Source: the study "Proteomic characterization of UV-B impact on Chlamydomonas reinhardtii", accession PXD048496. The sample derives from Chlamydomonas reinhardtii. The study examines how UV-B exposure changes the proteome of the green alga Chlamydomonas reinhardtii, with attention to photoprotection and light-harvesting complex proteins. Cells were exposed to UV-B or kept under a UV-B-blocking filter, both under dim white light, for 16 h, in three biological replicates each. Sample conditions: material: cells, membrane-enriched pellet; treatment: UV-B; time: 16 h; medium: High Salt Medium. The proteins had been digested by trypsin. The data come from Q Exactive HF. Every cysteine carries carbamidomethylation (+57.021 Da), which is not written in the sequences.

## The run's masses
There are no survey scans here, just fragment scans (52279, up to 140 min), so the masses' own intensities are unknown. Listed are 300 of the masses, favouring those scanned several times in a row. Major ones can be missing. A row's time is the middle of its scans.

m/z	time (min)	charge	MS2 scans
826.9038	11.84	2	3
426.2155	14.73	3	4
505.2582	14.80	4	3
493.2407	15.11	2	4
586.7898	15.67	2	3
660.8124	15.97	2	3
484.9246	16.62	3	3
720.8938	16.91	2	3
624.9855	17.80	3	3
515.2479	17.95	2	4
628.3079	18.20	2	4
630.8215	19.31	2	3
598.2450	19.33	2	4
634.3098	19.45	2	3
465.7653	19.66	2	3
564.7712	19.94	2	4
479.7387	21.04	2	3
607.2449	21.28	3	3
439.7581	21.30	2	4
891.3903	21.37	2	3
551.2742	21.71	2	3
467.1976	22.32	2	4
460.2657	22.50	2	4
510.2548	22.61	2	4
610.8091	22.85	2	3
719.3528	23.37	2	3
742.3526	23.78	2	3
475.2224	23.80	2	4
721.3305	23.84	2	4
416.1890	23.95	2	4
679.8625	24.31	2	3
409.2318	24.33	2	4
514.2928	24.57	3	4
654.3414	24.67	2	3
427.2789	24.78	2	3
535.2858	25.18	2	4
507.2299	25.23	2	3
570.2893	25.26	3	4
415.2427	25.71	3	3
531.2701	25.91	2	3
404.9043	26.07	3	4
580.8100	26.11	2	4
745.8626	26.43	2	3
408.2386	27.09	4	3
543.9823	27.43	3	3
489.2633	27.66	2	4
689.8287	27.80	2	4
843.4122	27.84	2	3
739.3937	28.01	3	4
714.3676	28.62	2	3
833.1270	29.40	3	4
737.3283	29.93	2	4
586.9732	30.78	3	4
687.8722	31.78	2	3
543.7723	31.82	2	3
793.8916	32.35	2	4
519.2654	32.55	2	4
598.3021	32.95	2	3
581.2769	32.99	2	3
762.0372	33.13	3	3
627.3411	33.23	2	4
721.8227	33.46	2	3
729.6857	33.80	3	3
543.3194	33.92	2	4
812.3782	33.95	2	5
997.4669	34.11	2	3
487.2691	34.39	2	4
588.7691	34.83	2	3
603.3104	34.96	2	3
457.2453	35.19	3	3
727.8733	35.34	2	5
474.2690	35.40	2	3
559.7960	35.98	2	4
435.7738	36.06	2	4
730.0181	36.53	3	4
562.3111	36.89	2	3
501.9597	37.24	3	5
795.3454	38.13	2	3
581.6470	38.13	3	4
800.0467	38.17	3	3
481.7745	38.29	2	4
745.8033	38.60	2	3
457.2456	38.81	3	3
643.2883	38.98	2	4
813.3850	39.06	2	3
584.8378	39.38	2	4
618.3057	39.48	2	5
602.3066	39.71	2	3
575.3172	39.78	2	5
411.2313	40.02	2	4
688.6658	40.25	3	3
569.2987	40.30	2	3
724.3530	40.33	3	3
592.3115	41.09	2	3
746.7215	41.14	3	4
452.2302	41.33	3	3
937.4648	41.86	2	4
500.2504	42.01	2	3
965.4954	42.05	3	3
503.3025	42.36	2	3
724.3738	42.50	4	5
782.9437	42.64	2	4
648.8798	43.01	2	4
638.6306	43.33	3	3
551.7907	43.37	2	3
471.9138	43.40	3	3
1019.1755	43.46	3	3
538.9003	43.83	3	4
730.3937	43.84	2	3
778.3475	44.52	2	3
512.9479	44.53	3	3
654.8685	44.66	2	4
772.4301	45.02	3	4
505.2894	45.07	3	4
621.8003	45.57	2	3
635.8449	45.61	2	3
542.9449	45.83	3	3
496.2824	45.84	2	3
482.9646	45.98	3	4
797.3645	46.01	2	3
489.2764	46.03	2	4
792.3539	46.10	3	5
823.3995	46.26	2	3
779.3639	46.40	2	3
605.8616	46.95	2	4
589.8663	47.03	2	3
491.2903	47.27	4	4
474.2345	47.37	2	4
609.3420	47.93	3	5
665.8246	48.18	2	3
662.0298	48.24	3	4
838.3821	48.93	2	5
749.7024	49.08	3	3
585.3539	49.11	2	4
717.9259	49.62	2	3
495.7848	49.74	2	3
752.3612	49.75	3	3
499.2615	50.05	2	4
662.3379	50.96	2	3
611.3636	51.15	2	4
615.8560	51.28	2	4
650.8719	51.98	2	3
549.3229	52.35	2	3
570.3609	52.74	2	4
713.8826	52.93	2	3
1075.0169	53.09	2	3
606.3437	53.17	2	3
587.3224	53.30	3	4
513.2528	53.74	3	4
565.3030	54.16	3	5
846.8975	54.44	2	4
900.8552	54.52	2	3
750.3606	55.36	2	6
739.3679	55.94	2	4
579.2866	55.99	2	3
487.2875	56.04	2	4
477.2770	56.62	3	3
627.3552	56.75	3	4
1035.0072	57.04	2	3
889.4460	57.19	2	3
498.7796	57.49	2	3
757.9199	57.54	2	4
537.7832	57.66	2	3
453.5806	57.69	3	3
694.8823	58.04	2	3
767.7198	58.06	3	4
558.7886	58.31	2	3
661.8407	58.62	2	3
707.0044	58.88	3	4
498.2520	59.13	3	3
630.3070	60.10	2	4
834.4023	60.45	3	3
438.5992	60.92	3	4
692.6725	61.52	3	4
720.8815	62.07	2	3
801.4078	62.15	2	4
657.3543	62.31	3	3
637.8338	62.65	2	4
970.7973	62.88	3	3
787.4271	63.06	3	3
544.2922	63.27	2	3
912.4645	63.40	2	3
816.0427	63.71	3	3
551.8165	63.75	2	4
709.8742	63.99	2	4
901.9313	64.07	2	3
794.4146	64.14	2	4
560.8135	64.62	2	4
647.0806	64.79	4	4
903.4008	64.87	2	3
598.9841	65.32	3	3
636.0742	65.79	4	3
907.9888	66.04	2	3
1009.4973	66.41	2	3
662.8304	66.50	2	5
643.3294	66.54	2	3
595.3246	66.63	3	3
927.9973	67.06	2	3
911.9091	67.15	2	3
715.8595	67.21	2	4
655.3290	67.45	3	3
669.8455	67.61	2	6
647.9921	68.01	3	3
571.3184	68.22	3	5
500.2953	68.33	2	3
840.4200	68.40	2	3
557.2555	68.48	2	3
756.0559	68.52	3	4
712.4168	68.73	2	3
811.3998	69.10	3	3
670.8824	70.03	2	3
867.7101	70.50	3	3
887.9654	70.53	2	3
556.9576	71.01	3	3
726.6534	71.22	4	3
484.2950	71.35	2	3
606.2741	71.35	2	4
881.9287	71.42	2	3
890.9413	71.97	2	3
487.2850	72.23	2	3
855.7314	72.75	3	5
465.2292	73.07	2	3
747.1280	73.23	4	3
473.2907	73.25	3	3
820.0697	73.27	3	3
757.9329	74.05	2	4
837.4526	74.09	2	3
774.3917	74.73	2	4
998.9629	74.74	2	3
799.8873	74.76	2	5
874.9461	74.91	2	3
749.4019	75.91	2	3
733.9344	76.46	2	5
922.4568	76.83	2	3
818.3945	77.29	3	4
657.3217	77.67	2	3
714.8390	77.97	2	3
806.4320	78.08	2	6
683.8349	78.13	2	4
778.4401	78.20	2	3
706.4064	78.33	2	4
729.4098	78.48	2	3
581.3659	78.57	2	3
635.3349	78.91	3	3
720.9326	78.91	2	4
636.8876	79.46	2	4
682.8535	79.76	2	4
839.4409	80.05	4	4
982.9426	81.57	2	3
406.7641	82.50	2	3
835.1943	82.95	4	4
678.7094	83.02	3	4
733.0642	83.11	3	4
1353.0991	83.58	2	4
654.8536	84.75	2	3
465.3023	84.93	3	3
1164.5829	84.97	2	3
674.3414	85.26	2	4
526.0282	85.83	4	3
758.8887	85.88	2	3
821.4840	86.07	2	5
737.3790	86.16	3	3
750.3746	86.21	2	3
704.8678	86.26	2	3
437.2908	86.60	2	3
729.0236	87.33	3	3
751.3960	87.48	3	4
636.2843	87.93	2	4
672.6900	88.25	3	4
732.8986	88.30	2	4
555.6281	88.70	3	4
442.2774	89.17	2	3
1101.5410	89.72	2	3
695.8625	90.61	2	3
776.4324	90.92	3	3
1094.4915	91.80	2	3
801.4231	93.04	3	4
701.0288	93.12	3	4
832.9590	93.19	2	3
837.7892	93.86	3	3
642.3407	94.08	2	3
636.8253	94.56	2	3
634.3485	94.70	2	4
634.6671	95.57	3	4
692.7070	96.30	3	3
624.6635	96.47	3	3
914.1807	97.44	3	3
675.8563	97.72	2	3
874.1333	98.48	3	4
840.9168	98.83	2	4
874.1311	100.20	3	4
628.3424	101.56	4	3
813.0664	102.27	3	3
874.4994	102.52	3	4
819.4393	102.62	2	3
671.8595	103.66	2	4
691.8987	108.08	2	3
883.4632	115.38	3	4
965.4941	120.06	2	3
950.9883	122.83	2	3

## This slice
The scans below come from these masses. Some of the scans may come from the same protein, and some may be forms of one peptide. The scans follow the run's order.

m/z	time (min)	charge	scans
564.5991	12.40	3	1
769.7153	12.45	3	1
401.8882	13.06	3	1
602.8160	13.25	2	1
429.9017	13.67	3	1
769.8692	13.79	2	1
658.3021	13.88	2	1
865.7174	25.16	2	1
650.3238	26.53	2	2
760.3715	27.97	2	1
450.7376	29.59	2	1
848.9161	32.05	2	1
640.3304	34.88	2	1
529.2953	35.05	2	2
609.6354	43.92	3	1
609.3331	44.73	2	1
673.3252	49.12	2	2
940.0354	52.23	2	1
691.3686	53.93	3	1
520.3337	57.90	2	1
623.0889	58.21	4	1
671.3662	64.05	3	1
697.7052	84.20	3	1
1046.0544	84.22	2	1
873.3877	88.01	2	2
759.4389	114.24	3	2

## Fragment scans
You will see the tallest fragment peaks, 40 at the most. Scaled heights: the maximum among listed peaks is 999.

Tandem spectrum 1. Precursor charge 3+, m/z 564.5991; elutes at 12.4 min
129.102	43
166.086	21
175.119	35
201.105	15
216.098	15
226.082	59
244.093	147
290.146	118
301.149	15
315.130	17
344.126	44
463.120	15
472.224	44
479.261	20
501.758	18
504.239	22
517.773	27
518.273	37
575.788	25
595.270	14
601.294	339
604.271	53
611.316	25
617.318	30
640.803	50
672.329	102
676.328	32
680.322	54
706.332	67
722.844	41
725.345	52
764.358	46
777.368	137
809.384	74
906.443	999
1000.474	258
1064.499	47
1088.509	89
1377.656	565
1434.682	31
Peak labels:
175.119	y1 +R
290.146	y2 +D
504.239	y4 +VD
601.294	y5 +P
301.149	y5++
672.329	y6 +A
809.384	y7 +H
906.443	y8 +P
517.773	y9++ +K
640.803	y11++ +MD
1377.656	y12 +P
244.093	b2 +[Formyl]-SQ
315.130	b3 +A
680.322	y12-H2O++
226.082	b2-H2O
216.098	a2
344.126	PMD internal
472.224	PMDK internal
706.332	PMDKPH internal
Candidate: [Formyl]-SQAPMDKPHAPVDDR 90%
Source protein: F-ATPase protein 6 (ATP6, Q8H2C1)

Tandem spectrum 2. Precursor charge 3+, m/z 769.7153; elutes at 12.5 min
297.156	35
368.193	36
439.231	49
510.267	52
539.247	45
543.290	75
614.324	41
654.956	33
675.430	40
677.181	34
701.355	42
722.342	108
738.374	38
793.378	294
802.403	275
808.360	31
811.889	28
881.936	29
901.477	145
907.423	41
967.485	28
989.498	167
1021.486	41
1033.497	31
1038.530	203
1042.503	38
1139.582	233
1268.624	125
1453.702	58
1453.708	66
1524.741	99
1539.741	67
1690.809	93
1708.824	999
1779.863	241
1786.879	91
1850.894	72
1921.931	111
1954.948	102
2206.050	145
Peak labels:
543.290	y5
614.324	y6 +A
701.355	y7 +S
802.403	y8 +T
901.477	y9 +V
1038.530	y10 +H
1139.582	y11 +T
1268.624	y12 +E
1453.702	y14 +GQ
1524.741	y15 +A
1708.824	y17 +PS
1779.863	y18 +A
1850.894	y19 +A
1921.931	y20 +A
1690.809	y17-H2O
297.156	b4-H2O
368.193	b5-H2O
439.231	b6-H2O
510.267	b7-H2O
Candidate: AATAAAAAPSAGQETHVTSAPAAER 99%
Source protein: SPX domain-containing protein (CHLRE_07g325950v5, A0A2K3DJJ4)

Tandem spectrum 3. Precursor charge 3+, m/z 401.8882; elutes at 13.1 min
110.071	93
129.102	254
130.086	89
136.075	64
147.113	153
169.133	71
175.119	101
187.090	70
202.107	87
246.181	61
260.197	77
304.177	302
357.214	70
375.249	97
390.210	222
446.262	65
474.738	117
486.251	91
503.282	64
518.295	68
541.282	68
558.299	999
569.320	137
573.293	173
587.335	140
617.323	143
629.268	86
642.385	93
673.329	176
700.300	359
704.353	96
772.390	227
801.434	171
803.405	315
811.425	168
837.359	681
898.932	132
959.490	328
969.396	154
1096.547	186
Peak labels:
147.113	y1 +K
246.181	y2 +V
503.282	y4 +QE
617.323	y5 +N
704.353	y6 +S
304.177	b2 +FR
587.335	b5 +VPS
129.102	y1-H2O
130.086	y1-NH3
357.214	y3-H2O
486.251	y4-NH3
569.320	b5-H2O
811.425	b7-H2O
375.249	a3
Candidate: FRVPSNQEVK 99%
Source protein: glutamate--tRNA ligase (CHLRE_07g313700v5, A0A2K3DII9)

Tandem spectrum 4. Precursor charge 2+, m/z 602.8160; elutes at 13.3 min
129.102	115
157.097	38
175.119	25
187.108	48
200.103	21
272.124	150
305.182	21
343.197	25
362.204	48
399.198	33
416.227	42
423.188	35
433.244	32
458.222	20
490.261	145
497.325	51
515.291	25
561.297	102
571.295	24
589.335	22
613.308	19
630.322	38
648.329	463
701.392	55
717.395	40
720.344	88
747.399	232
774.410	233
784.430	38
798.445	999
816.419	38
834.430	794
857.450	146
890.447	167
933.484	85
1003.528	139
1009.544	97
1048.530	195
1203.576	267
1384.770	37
Peak labels:
305.182	y3 +SAK
362.204	y4 +G
433.244	y5 +A
490.261	y6 +G
561.297	y7 +A
648.329	y8 +S
747.399	y9 +V
834.430	y10 +S
1048.530	y12 +DV
157.097	b2 +GV
272.124	b3 +D
458.222	b5 +VS
630.322	y8-H2O
816.419	y10-H2O
129.102	a2
187.108	VS internal
200.103	AGA internal
Candidate: GVDVSVSAGAGSAK 90%
Source protein: Mitochondrial NADH:ubiquinone oxidoreductase 19 kDa subunit (CHLRE_09g416150v5, Q6QAY3)

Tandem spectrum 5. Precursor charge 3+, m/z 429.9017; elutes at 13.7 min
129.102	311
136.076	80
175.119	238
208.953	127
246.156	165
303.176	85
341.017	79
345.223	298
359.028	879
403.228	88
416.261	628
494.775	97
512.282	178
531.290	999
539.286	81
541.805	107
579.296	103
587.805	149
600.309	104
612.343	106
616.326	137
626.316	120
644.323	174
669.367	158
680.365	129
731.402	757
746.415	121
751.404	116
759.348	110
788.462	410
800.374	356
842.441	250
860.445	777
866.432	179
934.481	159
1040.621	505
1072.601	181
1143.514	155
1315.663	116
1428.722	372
Peak labels:
175.119	y1 +R
246.156	y2 +A
345.223	y3 +V
416.261	y4 +A
531.290	y5 +D
731.402	y7 +SL
860.445	y8 +E
494.775	y9++ +K
587.805	y11++ +GE
644.323	b6
842.441	y8-H2O
579.296	y11-NH3++
539.286	b5-H2O
626.316	b6-H2O
616.326	a6
Candidate: LGEKESLDAVAR 99%
Source protein: Rubisco LSMT substrate-binding domain-containing protein (CHLRE_16g661350v5, A0A2K3CTJ0)

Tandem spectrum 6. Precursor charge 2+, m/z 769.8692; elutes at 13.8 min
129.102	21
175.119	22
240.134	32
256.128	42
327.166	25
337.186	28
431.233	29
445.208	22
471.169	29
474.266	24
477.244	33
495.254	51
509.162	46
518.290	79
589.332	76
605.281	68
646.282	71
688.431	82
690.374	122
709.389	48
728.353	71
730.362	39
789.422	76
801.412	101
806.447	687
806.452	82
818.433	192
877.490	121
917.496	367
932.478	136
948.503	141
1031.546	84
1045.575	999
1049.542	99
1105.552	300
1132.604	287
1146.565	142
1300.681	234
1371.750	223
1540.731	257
Peak labels:
518.290	y6
589.332	y7 +A
690.374	y8 +T
818.433	y9 +Q
917.496	y10 +V
1105.552	y12 +GM
129.102	y1-H2O
801.412	y9-NH3
Candidate: MSSQGMVQTAGGSAVK 90%
Source protein: RNA helicase (CHLRE_03g158750v5, A0A2K3DW82)

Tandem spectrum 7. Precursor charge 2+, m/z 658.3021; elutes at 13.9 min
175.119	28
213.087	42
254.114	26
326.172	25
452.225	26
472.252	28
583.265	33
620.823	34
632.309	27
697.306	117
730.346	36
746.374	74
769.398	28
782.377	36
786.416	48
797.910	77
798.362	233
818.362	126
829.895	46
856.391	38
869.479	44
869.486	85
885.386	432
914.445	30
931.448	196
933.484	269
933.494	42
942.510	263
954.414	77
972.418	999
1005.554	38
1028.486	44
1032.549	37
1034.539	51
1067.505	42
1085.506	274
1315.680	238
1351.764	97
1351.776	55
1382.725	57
Peak labels:
175.119	y1 +R
452.225	y3 +NY
583.265	y4 +M
697.306	y5 +N
798.362	y6 +T
885.386	y7 +S
972.418	y8 +S
1085.506	y9 +I
954.414	y8-H2O
1067.505	y9-H2O
213.087	b2-H2O
326.172	b3-H2O
Candidate: ETISSTNMNYR 99%
Source protein: DNA-directed RNA polymerase (rpoA, A0A218N9C3)

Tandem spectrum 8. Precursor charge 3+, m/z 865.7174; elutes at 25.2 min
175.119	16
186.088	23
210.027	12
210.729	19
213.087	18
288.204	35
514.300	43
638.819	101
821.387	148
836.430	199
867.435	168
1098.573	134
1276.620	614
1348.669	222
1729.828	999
Peak labels:
175.119	y1 +R
288.204	y2 +L
514.300	y4 +PE
836.430	y7 +HAN
1276.620	y11
638.819	y11++
186.088	b2 +GQ
Candidate: GQGNPDTGDDYGAAPDLDHANPELR 90%
Source protein: Alpha-amylase (CHLRE_08g385500v5, A0A2K3DID5)

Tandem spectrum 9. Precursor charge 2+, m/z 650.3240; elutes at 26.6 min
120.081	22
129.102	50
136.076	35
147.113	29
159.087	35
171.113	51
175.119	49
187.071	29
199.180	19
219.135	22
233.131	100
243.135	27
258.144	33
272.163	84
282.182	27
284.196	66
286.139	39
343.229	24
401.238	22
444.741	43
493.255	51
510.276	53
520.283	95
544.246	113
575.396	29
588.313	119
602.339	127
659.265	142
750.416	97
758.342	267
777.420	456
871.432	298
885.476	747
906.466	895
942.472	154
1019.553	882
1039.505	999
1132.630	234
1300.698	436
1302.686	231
Peak labels:
175.119	y1 +R
544.246	y5
659.265	y6 +D
758.342	y7 +V
871.432	y8 +I
942.472	y9 +A
1039.505	y10 +P
233.131	a2
282.182	LPA internal
284.196	AIV internal
286.139	VDA internal
Candidate: M[Oxidation]LPAIVDASD[Dehydrated]NR 65% / M[Oxidation]LPAIVDAS[Dehydrated]DNR 20%
Same sequence; the site is what is uncertain.
Source protein: F-ATPase protein 6 (ATP6, Q8H2C1)

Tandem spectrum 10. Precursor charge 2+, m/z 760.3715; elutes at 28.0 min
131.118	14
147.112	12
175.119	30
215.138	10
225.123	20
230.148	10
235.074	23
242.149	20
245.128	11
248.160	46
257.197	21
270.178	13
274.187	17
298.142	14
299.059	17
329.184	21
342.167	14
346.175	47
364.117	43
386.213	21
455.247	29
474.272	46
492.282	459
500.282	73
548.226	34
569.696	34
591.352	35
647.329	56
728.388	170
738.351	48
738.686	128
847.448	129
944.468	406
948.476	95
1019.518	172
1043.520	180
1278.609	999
Peak labels:
175.119	y1 +R
274.187	y2 +V
500.282	y4 +PE
728.388	y6 +VE
944.468	y8 +TD
235.074	b2 +SM[Oxidation]
364.117	b3 +E
Candidate: SM[Oxidation]ELVTDVEPEVR 95%
Source protein: glutamate--tRNA ligase (CHLRE_07g313700v5, A0A2K3DII9)

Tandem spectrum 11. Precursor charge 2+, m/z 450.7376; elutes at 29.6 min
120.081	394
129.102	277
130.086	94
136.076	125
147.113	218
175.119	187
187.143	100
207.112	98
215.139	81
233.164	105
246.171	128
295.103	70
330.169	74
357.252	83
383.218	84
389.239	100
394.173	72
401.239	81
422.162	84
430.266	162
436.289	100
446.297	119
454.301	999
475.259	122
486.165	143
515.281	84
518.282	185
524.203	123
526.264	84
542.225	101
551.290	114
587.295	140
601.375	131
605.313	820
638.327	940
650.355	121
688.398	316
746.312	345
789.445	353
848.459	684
Peak labels:
147.113	y1 +K
389.239	y3 +LE
518.282	y4 +E
605.313	y5 +S
129.102	y1-H2O
130.086	y1-NH3
Candidate: [Gln->pyro-Glu]-QALSELEK 95%
Source protein: RNA helicase (CHLRE_03g158750v5, A0A2K3DW82)

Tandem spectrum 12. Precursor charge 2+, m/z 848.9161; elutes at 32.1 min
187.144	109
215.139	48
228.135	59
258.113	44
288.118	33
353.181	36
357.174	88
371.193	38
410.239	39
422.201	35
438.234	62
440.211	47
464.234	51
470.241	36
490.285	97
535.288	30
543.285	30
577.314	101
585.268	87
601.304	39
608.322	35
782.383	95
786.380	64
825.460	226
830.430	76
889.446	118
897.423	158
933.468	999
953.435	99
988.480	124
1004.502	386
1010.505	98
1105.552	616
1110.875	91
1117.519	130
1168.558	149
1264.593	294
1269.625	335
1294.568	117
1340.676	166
Peak labels:
490.285	y4
782.383	y6 +YE
897.423	y7 +D
1010.505	y8 +I
1168.558	y10 +GT
1269.625	y11 +T
1340.676	y12 +A
228.135	b2 +LN
357.174	b3 +E
440.211	y7-H2O++
Candidate: LNEATGTIDYETLEK 99%
Source protein: Serine hydroxymethyltransferase (CHLRE_09g411900v5, A8J4R9)
Another precursor seems to contribute: TISSTVTAPCVLDTTK, charge 2, m/z 847.44; its peaks: b2 215.139, y4 464.234, y8 933.468, y9 1004.502, y10 1105.552

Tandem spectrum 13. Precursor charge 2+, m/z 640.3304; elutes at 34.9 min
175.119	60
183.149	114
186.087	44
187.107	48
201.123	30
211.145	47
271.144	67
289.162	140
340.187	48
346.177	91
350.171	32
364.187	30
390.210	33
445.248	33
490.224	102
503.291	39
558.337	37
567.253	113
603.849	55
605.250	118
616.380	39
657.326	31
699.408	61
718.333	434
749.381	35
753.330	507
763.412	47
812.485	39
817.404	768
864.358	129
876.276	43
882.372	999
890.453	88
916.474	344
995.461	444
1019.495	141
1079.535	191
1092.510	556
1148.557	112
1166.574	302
Peak labels:
175.119	y1 +R
490.224	y4 +EAD
605.250	y5 +D
718.333	y6 +L
817.404	y7 +V
916.474	y8 +V
1079.535	y9 +Y
1166.574	y10 +S
201.123	b2 +IS
364.187	b3 +Y
1148.557	y10-H2O
346.177	b3-H2O
445.248	b4-H2O
350.171	SYV internal
Candidate: ISYVVLDEADR 99%
Source protein: RNA helicase (CHLRE_03g158750v5, A0A2K3DW82)

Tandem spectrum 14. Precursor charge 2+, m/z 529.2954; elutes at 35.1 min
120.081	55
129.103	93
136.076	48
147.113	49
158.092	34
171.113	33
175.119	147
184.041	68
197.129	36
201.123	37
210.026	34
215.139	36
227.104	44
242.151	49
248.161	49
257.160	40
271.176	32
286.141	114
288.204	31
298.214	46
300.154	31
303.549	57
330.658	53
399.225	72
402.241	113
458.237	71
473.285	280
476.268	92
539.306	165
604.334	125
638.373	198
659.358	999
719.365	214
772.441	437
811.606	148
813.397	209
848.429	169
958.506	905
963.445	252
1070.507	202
Peak labels:
175.119	y1 +R
402.241	y3 +QV
473.285	y4 +A
659.358	y5 +W
772.441	y6 +L
958.506	y8 +GE
286.141	b3 +VGE
399.225	b4 +L
158.092	y1-NH3
257.160	y2-NH3
129.103	a2
300.154	GEL internal
Candidate: VGELWAQVR 99%
Source protein: Uncharacterized protein (CHLRE_03g197350v5, A0A2K3DYR4)

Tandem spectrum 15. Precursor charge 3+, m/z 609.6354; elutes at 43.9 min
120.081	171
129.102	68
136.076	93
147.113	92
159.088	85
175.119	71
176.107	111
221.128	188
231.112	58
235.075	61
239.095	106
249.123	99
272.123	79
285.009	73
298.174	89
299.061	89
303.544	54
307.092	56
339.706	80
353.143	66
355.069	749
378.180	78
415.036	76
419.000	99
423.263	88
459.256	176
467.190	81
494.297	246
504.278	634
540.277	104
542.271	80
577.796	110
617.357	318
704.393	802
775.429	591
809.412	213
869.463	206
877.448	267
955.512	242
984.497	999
Peak labels:
147.113	y1 +K
504.278	y5
617.357	y6 +L
704.393	y7 +S
775.429	y8 +A
249.123	b2 +FT
129.102	y1-H2O
955.512	y10-H2O
231.112	b2-H2O
378.180	b3-H2O
221.128	a2
120.081	imm F
Candidate: FTFGSAADGPTASLGSNVK 90%
Source protein: Mitochondrial NADH:ubiquinone oxidoreductase 19 kDa subunit (CHLRE_09g416150v5, Q6QAY3)

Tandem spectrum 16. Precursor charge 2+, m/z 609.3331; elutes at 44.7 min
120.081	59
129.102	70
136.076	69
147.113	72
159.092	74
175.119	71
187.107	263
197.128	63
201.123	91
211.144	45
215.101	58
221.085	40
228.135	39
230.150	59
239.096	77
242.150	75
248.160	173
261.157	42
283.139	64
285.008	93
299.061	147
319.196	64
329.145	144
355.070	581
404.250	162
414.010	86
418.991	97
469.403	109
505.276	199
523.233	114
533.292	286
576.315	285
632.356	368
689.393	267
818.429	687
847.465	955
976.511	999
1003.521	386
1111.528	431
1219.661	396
Peak labels:
147.113	y1 +K
248.160	y2 +T
319.196	y3 +A
505.276	y4 +W
576.315	y5 +A
689.393	y6 +I
847.465	y8 +SA
976.511	y9 +E
242.150	b3 +AAV
129.102	y1-H2O
230.150	y2-H2O
159.092	imm W
Candidate: AAVESAIAWATK 90%
Source protein: Rubisco LSMT substrate-binding domain-containing protein (CHLRE_16g661350v5, A0A2K3CTJ0)
Another precursor seems to contribute: DVNAWVEGVTK, charge 2, m/z 609.31; its peaks: b2 215.101, b3 329.145, y4 404.250, y5 533.292, y9 1003.521

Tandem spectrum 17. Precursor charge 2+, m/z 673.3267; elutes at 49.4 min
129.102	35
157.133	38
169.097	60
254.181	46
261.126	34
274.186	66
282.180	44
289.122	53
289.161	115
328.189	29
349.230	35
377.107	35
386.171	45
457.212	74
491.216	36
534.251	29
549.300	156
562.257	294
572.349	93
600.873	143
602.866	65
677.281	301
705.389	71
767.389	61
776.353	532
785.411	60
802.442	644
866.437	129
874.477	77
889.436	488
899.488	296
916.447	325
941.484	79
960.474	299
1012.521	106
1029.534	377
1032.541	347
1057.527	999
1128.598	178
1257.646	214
Peak labels:
289.161	y2 +NR
491.216	y4 +SD
562.257	y5 +A
677.281	y6 +D
776.353	y7 +V
889.436	y8 +I
960.474	y9 +A
1057.527	y10 +P
289.122	b2 +[Formyl]-M[Oxidation]L
386.171	b3 +P
457.212	b4 +A
261.126	a2
169.097	PA internal
282.180	LPA internal
Candidate: [Formyl]-M[Oxidation]LPAIVDASDNR 85%
Source protein: F-ATPase protein 6 (ATP6, Q8H2C1)

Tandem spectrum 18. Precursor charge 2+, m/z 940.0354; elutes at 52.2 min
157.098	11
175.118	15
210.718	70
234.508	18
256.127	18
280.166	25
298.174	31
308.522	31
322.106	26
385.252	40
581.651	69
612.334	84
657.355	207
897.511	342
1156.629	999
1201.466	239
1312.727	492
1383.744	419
Peak labels:
175.118	y1 +R
385.252	y3 +PL
897.511	y9
1156.629	y12 +SAT
1312.727	y14 +GV
1383.744	y15 +A
157.098	GV internal
256.127	GTP internal
280.166	PSI-H2O internal
298.174	PSI internal
Candidate: VVPSIAGVSATPSVAGTPLR 90%
Source protein: Uncharacterized protein (CHLRE_03g197350v5, A0A2K3DYR4)

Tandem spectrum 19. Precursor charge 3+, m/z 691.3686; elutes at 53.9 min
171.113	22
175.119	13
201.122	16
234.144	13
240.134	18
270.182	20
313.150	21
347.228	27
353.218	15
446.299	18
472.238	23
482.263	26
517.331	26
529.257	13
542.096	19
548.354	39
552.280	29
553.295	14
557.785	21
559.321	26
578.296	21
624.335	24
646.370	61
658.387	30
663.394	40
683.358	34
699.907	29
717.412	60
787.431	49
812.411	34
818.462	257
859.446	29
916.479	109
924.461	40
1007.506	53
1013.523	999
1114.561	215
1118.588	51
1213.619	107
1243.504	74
Peak labels:
234.144	y2 +SK
347.228	y3 +L
446.299	y4 +V
517.331	y5 +A
646.370	y6 +E
717.412	y7 +A
818.462	y8 +T
1118.588	y12
787.431	y17++
812.411	b9
313.150	b4-H2O
552.280	b7-H2O
240.134	PAA internal
353.218	PAAL internal
482.263	PAALE internal
553.295	PAALEA internal
Candidate: AASTPAALEAAGSGVTAEAVLSK 90%
Source protein: Uncharacterized protein (CHLRE_09g417200v5, A8J538)

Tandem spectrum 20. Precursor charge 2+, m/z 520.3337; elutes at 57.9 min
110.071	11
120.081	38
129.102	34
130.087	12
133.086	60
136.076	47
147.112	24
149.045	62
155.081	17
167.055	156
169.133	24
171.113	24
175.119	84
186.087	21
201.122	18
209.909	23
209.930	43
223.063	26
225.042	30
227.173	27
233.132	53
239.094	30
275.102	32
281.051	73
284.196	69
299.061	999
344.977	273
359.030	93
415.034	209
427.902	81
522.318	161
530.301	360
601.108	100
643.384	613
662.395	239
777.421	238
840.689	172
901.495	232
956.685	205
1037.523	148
Peak labels:
175.119	y1 +R
530.301	y5
643.384	y6 +L
171.113	b2 +LG
284.196	b3 +L
Candidate: LGLLLGGLQR 95%
Source protein: Uncharacterized protein (CHLRE_03g197350v5, A0A2K3DYR4)

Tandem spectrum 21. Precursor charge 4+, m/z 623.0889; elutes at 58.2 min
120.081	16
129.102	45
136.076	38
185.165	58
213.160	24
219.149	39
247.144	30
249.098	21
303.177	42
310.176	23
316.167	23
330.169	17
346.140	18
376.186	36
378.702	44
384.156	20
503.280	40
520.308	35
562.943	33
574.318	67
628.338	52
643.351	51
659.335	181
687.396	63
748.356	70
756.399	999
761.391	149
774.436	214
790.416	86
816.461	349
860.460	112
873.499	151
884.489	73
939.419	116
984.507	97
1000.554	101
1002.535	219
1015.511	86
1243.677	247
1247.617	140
Peak labels:
303.177	y3 +GAR
756.399	y8
378.702	y8++
884.489	y9 +K
213.160	b2 +IV
939.419	b9
1000.554	y19-H2O++
1247.617	b12-NH3
185.165	a2
Candidate: IVSDGTDNHLVLLDLKPAGIDGAR 90%
Source protein: Serine hydroxymethyltransferase (CHLRE_09g411900v5, A8J4R9)

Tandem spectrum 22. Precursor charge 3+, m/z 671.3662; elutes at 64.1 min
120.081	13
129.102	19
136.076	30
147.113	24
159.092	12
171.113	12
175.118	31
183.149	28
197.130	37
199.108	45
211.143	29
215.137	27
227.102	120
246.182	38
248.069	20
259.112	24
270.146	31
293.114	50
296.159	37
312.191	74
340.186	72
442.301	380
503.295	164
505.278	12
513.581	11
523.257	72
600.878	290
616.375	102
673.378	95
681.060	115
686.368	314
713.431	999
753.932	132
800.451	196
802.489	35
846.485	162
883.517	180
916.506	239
Peak labels:
175.118	y1 +R
503.295	y5
616.375	y6 +I
713.431	y7 +P
293.114	b2 +YE
916.506	y18-NH3++
296.159	PTP internal
312.191	TPI internal
136.076	imm Y
Candidate: YETPTPIQAQGLPIALSGR 90%
Source protein: RNA helicase (CHLRE_03g158750v5, A0A2K3DW82)

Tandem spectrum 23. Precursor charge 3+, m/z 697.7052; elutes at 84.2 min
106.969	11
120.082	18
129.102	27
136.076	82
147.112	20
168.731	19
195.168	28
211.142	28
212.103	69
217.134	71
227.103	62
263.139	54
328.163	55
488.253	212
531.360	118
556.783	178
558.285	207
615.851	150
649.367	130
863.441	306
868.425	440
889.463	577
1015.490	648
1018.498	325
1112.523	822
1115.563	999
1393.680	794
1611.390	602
Peak labels:
147.112	y1 +K
531.360	y5
889.463	y9
1018.498	y10 +E
1115.563	y11 +P
558.285	y11++
263.139	b2 +VY
129.102	y1-H2O
488.253	YLPN internal
136.076	imm Y
Candidate: VYLPNIYIPEGEGDALSLK 90%
Source protein: DNA-directed RNA polymerase (rpoA, A0A218N9C3)

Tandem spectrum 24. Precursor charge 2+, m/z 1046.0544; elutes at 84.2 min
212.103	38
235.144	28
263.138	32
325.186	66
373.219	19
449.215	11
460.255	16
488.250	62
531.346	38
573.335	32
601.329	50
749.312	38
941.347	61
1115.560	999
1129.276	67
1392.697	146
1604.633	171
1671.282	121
Peak labels:
531.346	y5
1115.560	y11
263.138	b2 +VY
235.144	a2
212.103	PN internal
325.186	LPN internal
488.250	YLPN internal
Candidate: VYLPNIYIPEGEGDALSLK 60%
Source protein: DNA-directed RNA polymerase (rpoA, A0A218N9C3), if the peptide is right

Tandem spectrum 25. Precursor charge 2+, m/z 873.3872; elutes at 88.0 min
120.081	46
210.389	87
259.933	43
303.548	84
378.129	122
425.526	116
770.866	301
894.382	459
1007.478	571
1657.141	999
Peak labels:
894.382	y7
1007.478	y8 +I
378.129	b3 +DDF
120.081	imm F
Candidate: DDFFDVISCETLER 60%
Source protein: DFDF domain-containing protein (CHLRE_08g378000v5, A0A2K3DHU8), if the peptide is right

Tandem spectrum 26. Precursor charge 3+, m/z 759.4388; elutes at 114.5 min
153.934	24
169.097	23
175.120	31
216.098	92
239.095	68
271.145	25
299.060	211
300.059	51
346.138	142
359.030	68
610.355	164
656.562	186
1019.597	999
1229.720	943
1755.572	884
Peak labels:
610.355	y6
1019.597	y11
1229.720	y13 +PL
216.098	b3 +SGA
169.097	PA internal
Candidate: SGAIYTLDLLPLPAVAALAAHAK 60%
Source protein: Uncharacterized protein (CHLRE_09g417200v5, A8J538), if the peptide is right

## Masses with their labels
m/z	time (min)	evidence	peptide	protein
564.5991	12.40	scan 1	[Formyl]-SQAPMDKPHAPVDDR	ATP6
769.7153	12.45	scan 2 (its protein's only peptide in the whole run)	AATAAAAAPSAGQETHVTSAPAAER	SPX domain-containing protein (A0A2K3DJJ4) (rests on one peptide)
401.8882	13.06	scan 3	FRVPSNQEVK	glutamate--tRNA ligase (A0A2K3DII9)
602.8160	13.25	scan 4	GVDVSVSAGAGSAK	Mitochondrial NADH:ubiquinone oxidoreductase 19 kDa subunit (Q6QAY3)
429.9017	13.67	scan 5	LGEKESLDAVAR	Rubisco LSMT substrate-binding domain-containing protein (A0A2K3CTJ0)
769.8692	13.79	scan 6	MSSQGMVQTAGGSAVK	RNA helicase (A0A2K3DW82)
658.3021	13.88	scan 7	ETISSTNMNYR	rpoA
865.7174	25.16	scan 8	GQGNPDTGDDYGAAPDLDHANPELR	Alpha-amylase (A0A2K3DID5)
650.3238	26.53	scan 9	M[Oxidation]LPAIVDASD[Dehydrated]NR (site uncertain)	ATP6
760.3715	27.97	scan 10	SM[Oxidation]ELVTDVEPEVR	glutamate--tRNA ligase (A0A2K3DII9)
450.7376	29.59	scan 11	[Gln->pyro-Glu]-QALSELEK	RNA helicase (A0A2K3DW82)
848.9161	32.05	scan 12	LNEATGTIDYETLEK	Serine hydroxymethyltransferase (A8J4R9)
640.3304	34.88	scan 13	ISYVVLDEADR	RNA helicase (A0A2K3DW82)
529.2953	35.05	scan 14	VGELWAQVR	Uncharacterized protein (A0A2K3DYR4)
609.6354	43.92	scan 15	FTFGSAADGPTASLGSNVK	Mitochondrial NADH:ubiquinone oxidoreductase 19 kDa subunit (Q6QAY3)
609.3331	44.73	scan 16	AAVESAIAWATK	Rubisco LSMT substrate-binding domain-containing protein (A0A2K3CTJ0)
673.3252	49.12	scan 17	[Formyl]-M[Oxidation]LPAIVDASDNR	ATP6
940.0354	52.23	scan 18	VVPSIAGVSATPSVAGTPLR	Uncharacterized protein (A0A2K3DYR4)
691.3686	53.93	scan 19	AASTPAALEAAGSGVTAEAVLSK	Uncharacterized protein (A8J538)
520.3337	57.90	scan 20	LGLLLGGLQR	Uncharacterized protein (A0A2K3DYR4)
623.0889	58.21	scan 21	IVSDGTDNHLVLLDLKPAGIDGAR	Serine hydroxymethyltransferase (A8J4R9)
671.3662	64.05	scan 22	YETPTPIQAQGLPIALSGR	RNA helicase (A0A2K3DW82)
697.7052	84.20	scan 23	VYLPNIYIPEGEGDALSLK	rpoA
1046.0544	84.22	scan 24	VYLPNIYIPEGEGDALSLK (uncertain)	rpoA, if the peptide is right
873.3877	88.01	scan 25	DDFFDVISCETLER (uncertain)	DFDF domain-containing protein (A0A2K3DHU8), if the peptide is right
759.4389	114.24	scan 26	SGAIYTLDLLPLPAVAALAAHAK (uncertain)	Uncharacterized protein (A8J538), if the peptide is right

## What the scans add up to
- Scans 1, 9 and 17: 2 peptides of F-ATPase protein 6 (ATP6, Q8H2C1). These scans cover residues 132-158 of its 340 residues.
- Scans 3 and 10: 2 peptides of glutamate--tRNA ligase (CHLRE_07g313700v5, A0A2K3DII9). These scans cover residues 211-220 and 421-433 of its 560 residues.
- Scans 4 and 15: 2 peptides of Mitochondrial NADH:ubiquinone oxidoreductase 19 kDa subunit (CHLRE_09g416150v5, Q6QAY3). These scans cover residues 34-52 and 61-74 of its 207 residues.
- Scans 5 and 16: 2 peptides of Rubisco LSMT substrate-binding domain-containing protein (CHLRE_16g661350v5, A0A2K3CTJ0). These scans cover residues 39-50 and 428-439 of its 483 residues.
- Scans 6, 11, 13 and 22: 4 peptides of RNA helicase (CHLRE_03g158750v5, A0A2K3DW82). These scans cover residues 141-159, 271-281, 492-499 and 528-543 of its 570 residues.
- Scans 7 and 23: 2 peptides of DNA-directed RNA polymerase (rpoA, A0A218N9C3). These scans cover residues 105-115 and 334-352 of its 737 residues. Scan 24 may belong here too.
- Scans 12 and 21: 2 peptides of Serine hydroxymethyltransferase (CHLRE_09g411900v5, A8J4R9). These scans cover residues 195-209 and 355-378 of its 487 residues.
- Scans 14, 18 and 20: 3 peptides of Uncharacterized protein (CHLRE_03g197350v5, A0A2K3DYR4). These scans cover residues 436-455, 740-749 and 758-766 of its 833 residues.